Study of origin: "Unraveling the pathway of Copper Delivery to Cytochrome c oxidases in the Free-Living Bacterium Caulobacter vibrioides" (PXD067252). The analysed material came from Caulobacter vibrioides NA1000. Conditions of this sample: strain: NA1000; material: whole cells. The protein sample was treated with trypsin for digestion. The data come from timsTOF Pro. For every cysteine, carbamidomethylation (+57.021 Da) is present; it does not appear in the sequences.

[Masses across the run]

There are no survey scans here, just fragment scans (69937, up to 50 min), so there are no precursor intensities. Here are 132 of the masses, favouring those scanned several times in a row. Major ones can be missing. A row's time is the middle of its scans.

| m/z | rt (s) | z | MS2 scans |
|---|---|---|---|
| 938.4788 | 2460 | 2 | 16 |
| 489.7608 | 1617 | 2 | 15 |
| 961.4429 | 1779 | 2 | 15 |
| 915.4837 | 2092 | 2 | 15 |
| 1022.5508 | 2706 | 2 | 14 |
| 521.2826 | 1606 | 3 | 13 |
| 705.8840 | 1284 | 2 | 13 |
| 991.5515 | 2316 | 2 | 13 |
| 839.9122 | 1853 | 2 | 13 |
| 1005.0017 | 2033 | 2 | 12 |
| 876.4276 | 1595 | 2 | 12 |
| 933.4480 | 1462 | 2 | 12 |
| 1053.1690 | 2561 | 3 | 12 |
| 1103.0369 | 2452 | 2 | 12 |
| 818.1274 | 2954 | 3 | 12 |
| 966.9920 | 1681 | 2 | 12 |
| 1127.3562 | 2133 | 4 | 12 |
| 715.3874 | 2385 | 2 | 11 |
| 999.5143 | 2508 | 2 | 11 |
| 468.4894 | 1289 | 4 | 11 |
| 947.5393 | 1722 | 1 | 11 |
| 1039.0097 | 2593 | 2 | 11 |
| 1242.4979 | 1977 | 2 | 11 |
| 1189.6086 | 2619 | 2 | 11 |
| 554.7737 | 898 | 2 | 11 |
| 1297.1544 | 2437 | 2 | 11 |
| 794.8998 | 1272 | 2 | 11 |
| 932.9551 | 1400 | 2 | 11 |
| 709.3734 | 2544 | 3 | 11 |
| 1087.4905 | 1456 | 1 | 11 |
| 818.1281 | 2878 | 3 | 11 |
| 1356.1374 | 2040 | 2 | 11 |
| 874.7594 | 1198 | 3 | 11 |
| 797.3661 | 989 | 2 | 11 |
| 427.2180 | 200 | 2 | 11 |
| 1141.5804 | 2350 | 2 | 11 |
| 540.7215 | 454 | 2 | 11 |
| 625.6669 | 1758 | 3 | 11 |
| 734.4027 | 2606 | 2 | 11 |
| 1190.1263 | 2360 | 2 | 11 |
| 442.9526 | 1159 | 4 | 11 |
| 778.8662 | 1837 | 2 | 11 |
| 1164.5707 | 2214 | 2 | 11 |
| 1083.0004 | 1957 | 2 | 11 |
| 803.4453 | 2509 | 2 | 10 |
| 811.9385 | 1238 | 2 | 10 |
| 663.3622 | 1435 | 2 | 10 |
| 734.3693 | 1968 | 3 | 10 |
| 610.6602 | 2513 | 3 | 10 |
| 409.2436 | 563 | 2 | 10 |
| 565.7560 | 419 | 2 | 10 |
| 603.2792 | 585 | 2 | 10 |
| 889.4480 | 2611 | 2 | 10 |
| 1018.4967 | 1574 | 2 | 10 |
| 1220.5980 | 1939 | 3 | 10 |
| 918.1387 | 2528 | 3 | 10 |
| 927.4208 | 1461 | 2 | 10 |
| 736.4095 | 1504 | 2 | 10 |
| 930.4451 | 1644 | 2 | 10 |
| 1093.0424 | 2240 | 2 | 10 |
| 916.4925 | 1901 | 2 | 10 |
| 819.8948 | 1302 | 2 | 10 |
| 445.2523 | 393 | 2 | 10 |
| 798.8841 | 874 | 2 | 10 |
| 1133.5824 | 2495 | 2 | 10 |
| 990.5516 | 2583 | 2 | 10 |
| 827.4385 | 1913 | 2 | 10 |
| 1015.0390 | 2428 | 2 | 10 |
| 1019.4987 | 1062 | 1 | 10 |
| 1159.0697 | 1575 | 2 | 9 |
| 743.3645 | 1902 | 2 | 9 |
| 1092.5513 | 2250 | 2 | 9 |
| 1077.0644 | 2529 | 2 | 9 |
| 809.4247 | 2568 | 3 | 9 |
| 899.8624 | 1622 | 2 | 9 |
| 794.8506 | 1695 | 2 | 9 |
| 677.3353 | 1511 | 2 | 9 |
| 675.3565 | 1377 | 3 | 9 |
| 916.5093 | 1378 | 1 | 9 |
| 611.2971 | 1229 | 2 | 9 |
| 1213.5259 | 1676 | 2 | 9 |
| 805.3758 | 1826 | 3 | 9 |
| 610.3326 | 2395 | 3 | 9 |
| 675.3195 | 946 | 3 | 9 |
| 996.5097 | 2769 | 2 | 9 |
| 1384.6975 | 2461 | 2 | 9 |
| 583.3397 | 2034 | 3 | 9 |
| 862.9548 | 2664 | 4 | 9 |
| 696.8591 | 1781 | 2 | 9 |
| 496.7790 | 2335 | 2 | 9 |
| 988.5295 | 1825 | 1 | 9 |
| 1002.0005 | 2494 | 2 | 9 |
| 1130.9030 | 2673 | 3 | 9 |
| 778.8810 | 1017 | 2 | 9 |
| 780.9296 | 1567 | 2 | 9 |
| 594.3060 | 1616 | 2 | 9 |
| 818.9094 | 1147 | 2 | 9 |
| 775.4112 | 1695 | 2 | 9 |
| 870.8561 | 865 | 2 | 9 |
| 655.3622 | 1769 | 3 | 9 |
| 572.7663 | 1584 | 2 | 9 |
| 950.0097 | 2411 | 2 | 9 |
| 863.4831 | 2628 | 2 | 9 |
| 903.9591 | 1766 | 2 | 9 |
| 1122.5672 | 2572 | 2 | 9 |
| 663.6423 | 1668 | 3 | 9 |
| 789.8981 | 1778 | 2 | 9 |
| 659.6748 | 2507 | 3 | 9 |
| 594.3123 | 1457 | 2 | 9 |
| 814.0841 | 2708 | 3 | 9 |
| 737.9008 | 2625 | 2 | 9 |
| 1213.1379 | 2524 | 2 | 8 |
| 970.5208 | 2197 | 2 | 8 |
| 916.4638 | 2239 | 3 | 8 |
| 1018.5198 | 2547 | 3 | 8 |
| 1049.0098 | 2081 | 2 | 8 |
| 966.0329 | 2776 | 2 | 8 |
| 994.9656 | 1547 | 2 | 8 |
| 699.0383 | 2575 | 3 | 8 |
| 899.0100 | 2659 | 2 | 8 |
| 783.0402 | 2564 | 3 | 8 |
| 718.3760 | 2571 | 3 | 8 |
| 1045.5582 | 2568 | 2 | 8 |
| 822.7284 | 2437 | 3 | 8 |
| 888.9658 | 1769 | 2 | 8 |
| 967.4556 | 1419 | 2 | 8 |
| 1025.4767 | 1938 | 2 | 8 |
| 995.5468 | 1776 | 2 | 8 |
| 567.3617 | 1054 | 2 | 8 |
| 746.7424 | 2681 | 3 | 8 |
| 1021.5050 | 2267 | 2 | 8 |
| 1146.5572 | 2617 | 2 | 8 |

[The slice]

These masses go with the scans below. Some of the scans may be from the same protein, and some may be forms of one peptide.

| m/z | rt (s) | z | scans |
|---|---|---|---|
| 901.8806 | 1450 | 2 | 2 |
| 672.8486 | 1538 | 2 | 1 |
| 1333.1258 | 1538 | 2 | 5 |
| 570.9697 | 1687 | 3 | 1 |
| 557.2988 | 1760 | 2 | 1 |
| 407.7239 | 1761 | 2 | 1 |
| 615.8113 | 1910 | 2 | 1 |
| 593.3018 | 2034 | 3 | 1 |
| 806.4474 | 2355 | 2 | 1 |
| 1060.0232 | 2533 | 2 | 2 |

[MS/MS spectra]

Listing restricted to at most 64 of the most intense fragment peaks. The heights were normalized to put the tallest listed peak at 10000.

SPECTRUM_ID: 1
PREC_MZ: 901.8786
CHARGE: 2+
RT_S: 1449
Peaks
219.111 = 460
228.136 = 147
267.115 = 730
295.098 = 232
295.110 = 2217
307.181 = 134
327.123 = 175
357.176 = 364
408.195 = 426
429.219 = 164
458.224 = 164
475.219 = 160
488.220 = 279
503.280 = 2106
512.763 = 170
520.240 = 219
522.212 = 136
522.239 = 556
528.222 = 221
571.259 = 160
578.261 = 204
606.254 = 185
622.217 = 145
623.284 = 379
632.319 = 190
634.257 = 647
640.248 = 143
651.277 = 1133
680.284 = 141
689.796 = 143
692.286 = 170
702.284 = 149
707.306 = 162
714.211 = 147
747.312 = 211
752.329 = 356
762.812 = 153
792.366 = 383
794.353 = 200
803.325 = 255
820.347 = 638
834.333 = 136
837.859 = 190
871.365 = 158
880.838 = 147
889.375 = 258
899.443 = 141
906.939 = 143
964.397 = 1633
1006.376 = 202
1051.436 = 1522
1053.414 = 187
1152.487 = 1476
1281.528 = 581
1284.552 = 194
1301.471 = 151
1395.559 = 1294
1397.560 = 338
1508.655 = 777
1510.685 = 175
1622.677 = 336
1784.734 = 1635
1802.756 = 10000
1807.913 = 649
Rank 1: YMINETSGDCEPTSAK - 0.99
Ion assignments: y5 = 503.28 | y6 +E = 632.32 | y7 +C = 792.37 | y9 +GD = 964.40 | y10 +S = 1051.44 | y11 +T = 1152.49 | y12 +E = 1281.53 | y13 +N = 1395.56 | y14 +I = 1508.66 | y15(2+) +M = 820.35 | b2 +YM = 295.11 | b3 +I = 408.20 | b4 +N = 522.24 | b5 +E = 651.28 | b6 +T = 752.33 | b12 = 1397.56 | y8-H2O = 889.38 | y15-NH3 = 1622.68 | b5-NH3 = 634.26 | a2 = 267.12 | a5 = 623.28 | parent = 1802.76 | IN internal = 228.14 | INE internal = 357.18 | INET internal = 458.22 | MINE internal = 488.22

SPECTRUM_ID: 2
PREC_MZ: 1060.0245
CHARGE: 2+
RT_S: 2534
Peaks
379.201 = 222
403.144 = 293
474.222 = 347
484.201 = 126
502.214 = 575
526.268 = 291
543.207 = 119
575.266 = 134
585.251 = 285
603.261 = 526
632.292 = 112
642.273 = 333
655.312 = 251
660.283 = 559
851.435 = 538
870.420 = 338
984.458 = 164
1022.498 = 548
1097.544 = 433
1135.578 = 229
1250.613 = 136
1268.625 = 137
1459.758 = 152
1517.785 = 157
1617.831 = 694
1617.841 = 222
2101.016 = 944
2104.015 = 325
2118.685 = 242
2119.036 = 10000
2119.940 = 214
Rank 1: TGDEVTGPINLGNPVEFTMK - 0.99
Ion assignments: y3 +TMK = 379.20 | y4 +F = 526.27 | y5 +E = 655.31 | y7 +PV = 851.44 | y9 +GN = 1022.50 | y10 +L = 1135.58 | y13 +PIN = 1459.76 | y15 +TG = 1617.83 | b4 = 403.14 | b5 +V = 502.21 | b6 +T = 603.26 | b7 +G = 660.28 | b9 +PI = 870.42 | b10 +N = 984.46 | b11 +L = 1097.54 | b5-H2O = 484.20 | b6-H2O = 585.25 | b7-H2O = 642.27 | b13-H2O = 1250.61 | a5 = 474.22 | a6 = 575.27 | a7 = 632.29 | parent = 2119.04

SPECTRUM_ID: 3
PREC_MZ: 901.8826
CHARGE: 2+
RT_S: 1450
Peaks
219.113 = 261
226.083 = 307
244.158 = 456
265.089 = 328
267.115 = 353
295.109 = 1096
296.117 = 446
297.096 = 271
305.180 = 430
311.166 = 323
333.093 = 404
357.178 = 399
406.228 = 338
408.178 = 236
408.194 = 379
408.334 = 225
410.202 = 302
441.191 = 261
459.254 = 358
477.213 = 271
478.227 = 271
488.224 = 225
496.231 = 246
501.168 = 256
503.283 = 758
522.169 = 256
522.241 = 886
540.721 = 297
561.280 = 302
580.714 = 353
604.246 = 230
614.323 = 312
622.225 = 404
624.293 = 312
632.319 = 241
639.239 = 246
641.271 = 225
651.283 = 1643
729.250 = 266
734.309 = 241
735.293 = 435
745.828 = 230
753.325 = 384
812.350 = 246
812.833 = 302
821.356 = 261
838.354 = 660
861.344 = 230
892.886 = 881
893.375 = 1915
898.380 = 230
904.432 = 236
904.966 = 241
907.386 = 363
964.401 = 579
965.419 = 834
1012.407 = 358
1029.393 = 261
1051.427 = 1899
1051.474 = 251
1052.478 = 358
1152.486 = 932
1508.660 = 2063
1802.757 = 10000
The same precursor as scan 1 and at about the same time. Recurring here: that scan's b4, b5, y5, y6, y9, y10, y11 and y14.
Rank 1: YMINETSGDCEPTSAK - 0.99
Ion assignments: y3 +SAK = 305.18 | y4 +T = 406.23 | y5 +P = 503.28 | y6 +E = 632.32 | y8 +DC = 907.39 | y9 +G = 964.40 | y10 +S = 1051.43 | y11 +T = 1152.49 | y12(2+) +E = 641.27 | y14 +IN = 1508.66 | b2 +YM = 295.11 | b3 +I = 408.19 | b4 +N = 522.24 | b5 +E = 651.28 | y6-H2O = 614.32 | y14-H2O(2+) = 745.83 | b6-H2O = 734.31 | b6-NH3 = 735.29 | b7-H2O = 821.36 | a2 = 267.12 | parent-H2O(2+) = 892.89 | parent-NH3(2+) = 893.38 | parent = 1802.76 | INE internal = 357.18

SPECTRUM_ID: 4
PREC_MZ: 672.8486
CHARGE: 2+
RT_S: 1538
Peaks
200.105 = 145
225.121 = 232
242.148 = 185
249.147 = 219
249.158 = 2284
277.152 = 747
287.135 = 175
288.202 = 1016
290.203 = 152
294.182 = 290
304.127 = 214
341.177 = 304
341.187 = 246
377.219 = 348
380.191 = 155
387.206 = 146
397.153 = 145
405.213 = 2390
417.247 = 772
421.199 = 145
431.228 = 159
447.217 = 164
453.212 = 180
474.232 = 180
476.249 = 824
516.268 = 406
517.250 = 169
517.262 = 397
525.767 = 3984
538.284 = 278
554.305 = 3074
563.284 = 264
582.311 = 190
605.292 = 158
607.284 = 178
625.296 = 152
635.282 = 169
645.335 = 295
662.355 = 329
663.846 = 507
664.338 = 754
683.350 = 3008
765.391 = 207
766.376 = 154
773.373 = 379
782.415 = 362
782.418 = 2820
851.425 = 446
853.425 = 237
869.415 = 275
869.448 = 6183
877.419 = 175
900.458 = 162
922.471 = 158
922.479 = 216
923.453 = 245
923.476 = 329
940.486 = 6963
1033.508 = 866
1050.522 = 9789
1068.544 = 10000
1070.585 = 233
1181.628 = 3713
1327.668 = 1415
Rank 1: YLQASVEHELR - 0.99
Ion assignments: y2 +LR = 288.20 | y3 +E = 417.25 | y4 +H = 554.31 | y5 +E = 683.35 | y6 +V = 782.42 | y7 +S = 869.45 | y8 +A = 940.49 | y9 +Q = 1068.54 | y10 +L = 1181.63 | b2 +YL = 277.15 | b3 +Q = 405.21 | b4 +A = 476.25 | b5 +S = 563.28 | b6 +V = 662.36 | y6-NH3 = 765.39 | y8-H2O = 922.47 | y8-NH3 = 923.45 | y9-H2O(2+) = 525.77 | y10-H2O(2+) = 582.31 | b3-H2O = 387.21 | a2 = 249.16 | a3 = 377.22 | parent-H2O(2+) = 663.85 | parent-NH3(2+) = 664.34 | QA internal = 200.11 | QAS internal = 287.14 | HEL internal = 380.19 | SVEH internal = 453.21

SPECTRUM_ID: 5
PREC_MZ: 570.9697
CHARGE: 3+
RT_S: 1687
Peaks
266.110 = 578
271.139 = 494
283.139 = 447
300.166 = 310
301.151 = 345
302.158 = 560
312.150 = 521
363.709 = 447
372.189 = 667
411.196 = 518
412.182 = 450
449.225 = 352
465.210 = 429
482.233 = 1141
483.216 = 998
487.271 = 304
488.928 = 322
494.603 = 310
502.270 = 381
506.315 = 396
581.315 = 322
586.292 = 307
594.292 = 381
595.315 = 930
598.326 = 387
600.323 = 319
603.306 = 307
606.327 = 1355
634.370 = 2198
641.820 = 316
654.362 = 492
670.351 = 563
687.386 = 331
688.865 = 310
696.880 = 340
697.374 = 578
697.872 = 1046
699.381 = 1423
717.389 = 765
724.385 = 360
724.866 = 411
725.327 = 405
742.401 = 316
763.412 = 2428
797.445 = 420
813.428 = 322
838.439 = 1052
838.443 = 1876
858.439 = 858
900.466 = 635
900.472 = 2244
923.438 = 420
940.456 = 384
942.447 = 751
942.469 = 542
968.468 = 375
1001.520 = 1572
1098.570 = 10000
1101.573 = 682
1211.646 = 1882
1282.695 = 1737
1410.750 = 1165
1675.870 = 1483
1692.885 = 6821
Rank 1: QTAQALPTHEQFIAR - 0.99
Ion assignments: y4 = 506.32 | y5 +Q = 634.37 | y6 +E = 763.41 | y7 +H = 900.47 | y8 +T = 1001.52 | y9 +P = 1098.57 | y10 +L = 1211.65 | y10(2+) = 606.33 | y11 +A = 1282.70 | y12 +Q = 1410.75 | y13(3+) +A = 494.60 | b3 +QTA = 301.15 | b11(2+) = 603.31 | y12-H2O(2+) = 696.88 | y12-NH3(2+) = 697.37 | b3-H2O = 283.14 | b4-H2O = 411.20 | b4-NH3 = 412.18 | b5-H2O = 482.23 | b5-NH3 = 483.22 | b6-H2O = 595.32 | b11-H2O(2+) = 594.29 | b13-NH3(2+) = 724.87 | AQA internal = 271.14 | TAQA internal = 372.19 | PTHE internal = 465.21

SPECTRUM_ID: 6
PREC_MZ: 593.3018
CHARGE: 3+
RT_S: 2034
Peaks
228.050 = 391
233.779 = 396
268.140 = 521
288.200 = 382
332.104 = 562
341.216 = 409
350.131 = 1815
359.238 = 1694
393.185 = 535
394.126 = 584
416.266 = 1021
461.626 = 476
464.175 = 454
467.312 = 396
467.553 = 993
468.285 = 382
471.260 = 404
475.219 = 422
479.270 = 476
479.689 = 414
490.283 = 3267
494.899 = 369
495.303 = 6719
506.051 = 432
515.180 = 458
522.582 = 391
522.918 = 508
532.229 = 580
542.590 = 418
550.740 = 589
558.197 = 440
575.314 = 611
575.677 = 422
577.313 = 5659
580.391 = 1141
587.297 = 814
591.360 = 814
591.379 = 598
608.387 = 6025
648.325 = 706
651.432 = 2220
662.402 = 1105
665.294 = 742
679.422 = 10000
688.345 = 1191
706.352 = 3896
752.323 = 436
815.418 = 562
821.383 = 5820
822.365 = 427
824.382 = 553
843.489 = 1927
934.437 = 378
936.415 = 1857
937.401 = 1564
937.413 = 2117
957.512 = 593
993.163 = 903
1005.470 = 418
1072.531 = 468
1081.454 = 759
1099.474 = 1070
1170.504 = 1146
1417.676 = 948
Rank 1: QRPLIAYDDESMAIR - 0.99
Ion assignments: y2 +IR = 288.20 | y3 +A = 359.24 | y4 +M = 490.28 | y5 +S = 577.31 | y6 +E = 706.35 | y7 +D = 821.38 | y8 +D = 936.42 | y9 +Y = 1099.47 | y10 +A = 1170.50 | b4 = 495.30 | b5 +I = 608.39 | b6 +A = 679.42 | b8 +YD = 957.51 | b8(2+) = 479.27 | b9 +D = 1072.53 | y6-H2O = 688.35 | y9-H2O = 1081.45 | b2-NH3 = 268.14 | b5-NH3 = 591.36 | b6-NH3 = 662.40 | a4 = 467.31 | a5 = 580.39 | a6 = 651.43 | parent-H2O(3+) = 587.30 | YDD internal = 394.13 | y8 iso1 = 937.41

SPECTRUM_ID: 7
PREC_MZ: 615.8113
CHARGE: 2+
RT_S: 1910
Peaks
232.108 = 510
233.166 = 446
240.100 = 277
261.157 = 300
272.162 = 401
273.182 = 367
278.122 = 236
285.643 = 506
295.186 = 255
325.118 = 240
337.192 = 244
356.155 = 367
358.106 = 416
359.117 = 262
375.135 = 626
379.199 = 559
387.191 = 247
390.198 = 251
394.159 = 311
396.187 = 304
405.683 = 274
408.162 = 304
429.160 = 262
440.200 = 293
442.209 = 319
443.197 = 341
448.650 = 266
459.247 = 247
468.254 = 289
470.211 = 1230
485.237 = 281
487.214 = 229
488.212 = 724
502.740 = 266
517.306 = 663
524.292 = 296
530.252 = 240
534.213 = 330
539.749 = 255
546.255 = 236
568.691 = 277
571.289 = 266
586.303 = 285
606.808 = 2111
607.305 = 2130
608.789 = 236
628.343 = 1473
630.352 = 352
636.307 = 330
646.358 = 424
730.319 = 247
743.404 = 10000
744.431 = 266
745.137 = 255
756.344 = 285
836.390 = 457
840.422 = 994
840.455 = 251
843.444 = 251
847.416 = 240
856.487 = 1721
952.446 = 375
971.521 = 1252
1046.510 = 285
Rank 1: QMDIPETLQR - 0.99
Ion assignments: y4 = 517.31 | y5 +E = 646.36 | y6 +P = 743.40 | y7 +I = 856.49 | y8 +D = 971.52 | b3 +QMD = 375.14 | b4 +I = 488.21 | y5-H2O = 628.34 | b3-NH3 = 358.11 | b4-H2O = 470.21 | a2 = 232.11 | parent-H2O(2+) = 606.81 | parent-NH3(2+) = 607.31

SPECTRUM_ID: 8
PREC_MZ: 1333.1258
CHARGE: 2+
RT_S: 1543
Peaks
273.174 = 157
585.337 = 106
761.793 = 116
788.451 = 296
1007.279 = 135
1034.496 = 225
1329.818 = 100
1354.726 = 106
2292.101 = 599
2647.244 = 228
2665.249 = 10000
Rank 1: TNSAPQPEGDADQPPSPSTPPAGPPPR - 0.60
Ion assignments: y8 = 788.45 | y14 = 1354.73 | y23 = 2292.10 | parent = 2665.25

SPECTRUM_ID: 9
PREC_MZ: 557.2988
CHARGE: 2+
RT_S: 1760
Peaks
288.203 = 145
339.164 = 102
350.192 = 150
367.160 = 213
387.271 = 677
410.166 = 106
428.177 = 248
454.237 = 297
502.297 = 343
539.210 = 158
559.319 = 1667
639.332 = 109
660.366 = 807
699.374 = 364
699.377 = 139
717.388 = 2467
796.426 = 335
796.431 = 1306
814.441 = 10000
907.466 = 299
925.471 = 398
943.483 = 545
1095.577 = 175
Rank 1: GLEPGTGDVLR - 0.99
Ion assignments: y2 +LR = 288.20 | y3 +V = 387.27 | y4 +D = 502.30 | y5 +G = 559.32 | y6 +T = 660.37 | y7 +G = 717.39 | y8 +P = 814.44 | y9 +E = 943.48 | y7-H2O = 699.38 | y7-H2O(2+) = 350.19 | y8-H2O = 796.43 | y9-H2O = 925.47 | PGTGD internal = 428.18

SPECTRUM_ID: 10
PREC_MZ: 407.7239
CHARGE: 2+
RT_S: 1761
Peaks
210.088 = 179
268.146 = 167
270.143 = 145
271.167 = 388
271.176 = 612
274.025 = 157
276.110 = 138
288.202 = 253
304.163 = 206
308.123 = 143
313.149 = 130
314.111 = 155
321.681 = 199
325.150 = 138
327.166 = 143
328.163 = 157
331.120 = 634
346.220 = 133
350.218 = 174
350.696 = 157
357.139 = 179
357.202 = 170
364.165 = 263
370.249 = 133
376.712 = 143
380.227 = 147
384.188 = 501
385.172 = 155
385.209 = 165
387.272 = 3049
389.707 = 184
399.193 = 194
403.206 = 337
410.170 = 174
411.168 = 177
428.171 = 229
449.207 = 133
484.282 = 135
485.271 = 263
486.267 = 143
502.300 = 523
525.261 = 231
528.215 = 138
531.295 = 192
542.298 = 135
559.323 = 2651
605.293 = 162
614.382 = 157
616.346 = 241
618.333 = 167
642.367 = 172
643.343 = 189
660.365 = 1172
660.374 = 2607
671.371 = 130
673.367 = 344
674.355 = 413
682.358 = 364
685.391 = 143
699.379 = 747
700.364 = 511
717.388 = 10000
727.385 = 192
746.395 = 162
Against scan 9, this peptide measures about 299.15 Da lighter. The peaks in common include that scan's y2, y3, y4, y5, y6 and y7.
Rank 1: PGTGDVLR - 0.99
Ion assignments: y2 +LR = 288.20 | y3 +V = 387.27 | y4 +D = 502.30 | y5 +G = 559.32 | y6 +T = 660.37 | y7 +G = 717.39 | b4 = 313.15 | b5 +D = 428.17 | y2-NH3 = 271.18 | y3-NH3 = 370.25 | y4-H2O = 484.28 | y4-NH3 = 485.27 | y5-NH3 = 542.30 | y6-H2O = 642.37 | y6-NH3 = 643.34 | y6-H2O(2+) = 321.68 | y7-H2O = 699.38 | y7-NH3 = 700.36 | b5-H2O = 410.17 | GDVL internal = 385.21

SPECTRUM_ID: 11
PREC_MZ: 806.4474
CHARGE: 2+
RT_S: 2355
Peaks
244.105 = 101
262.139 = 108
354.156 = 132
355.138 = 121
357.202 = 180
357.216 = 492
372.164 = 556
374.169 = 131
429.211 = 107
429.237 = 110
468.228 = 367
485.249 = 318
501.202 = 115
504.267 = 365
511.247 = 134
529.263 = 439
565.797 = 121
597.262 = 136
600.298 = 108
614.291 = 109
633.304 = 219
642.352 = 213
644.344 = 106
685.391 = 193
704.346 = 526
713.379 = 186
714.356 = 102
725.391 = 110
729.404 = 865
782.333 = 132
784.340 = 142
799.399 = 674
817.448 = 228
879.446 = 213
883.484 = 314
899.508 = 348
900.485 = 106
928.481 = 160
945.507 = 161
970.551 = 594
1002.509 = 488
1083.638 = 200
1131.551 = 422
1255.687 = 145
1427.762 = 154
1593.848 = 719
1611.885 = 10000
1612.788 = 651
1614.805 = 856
Rank 1: KLDGDIAGLPGVFGPR - 0.90
Ion assignments: y7 = 729.40 | y9 +GL = 899.51 | y10 +A = 970.55 | y11 +I = 1083.64 | y13 +GD = 1255.69 | b3 +KLD = 357.22 | b5 +GD = 529.26 | b6 +I = 642.35 | b7 +A = 713.38 | b9 +GL = 883.48 | b5-H2O = 511.25 | a7 = 685.39 | parent = 1611.89

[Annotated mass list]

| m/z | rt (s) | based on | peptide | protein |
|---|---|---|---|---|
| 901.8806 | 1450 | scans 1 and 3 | YMINETSGDCEPTSAK | Methyltransferase (A0A0H3C6D5) |
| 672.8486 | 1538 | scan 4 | YLQASVEHELR | Methyltransferase (A0A0H3C6D5) |
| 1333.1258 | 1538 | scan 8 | TNSAPQPEGDADQPPSPSTPPAGPPPR (uncertain) | Methyltransferase (A0A0H3C6D5), if the peptide is right |
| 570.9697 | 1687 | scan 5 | QTAQALPTHEQFIAR | Tryptophan halogenase (A0A0H3CA91) |
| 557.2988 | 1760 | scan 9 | GLEPGTGDVLR | Methyltransferase (A0A0H3C6D5) |
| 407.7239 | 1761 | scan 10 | PGTGDVLR | Methyltransferase (A0A0H3C6D5) |
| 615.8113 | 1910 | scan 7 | QMDIPETLQR | Tryptophan halogenase (A0A0H3CA91) |
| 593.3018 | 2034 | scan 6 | QRPLIAYDDESMAIR | Methyltransferase (A0A0H3C6D5) |
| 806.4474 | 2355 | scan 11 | KLDGDIAGLPGVFGPR | Methyltransferase (A0A0H3C6D5) |
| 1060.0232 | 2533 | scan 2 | TGDEVTGPINLGNPVEFTMK | dTDP-glucose 4,6-dehydratase (A0A0H3C7D3) |

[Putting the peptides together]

- Scans 1, 3, 4, 6, 9, 10 and 11: 6 peptides of Methyltransferase (CCNA_01056, A0A0H3C6D5). These scans cover residues 66-76, 147-162, 170-184, 210-220 and 394-409 of its 435 residues. Scan 8 may belong here too.
- Scans 5 and 7: 2 peptides of Tryptophan halogenase (CCNA_02898, A0A0H3CA91). These scans cover residues 409-418 and 481-495 of its 509 residues.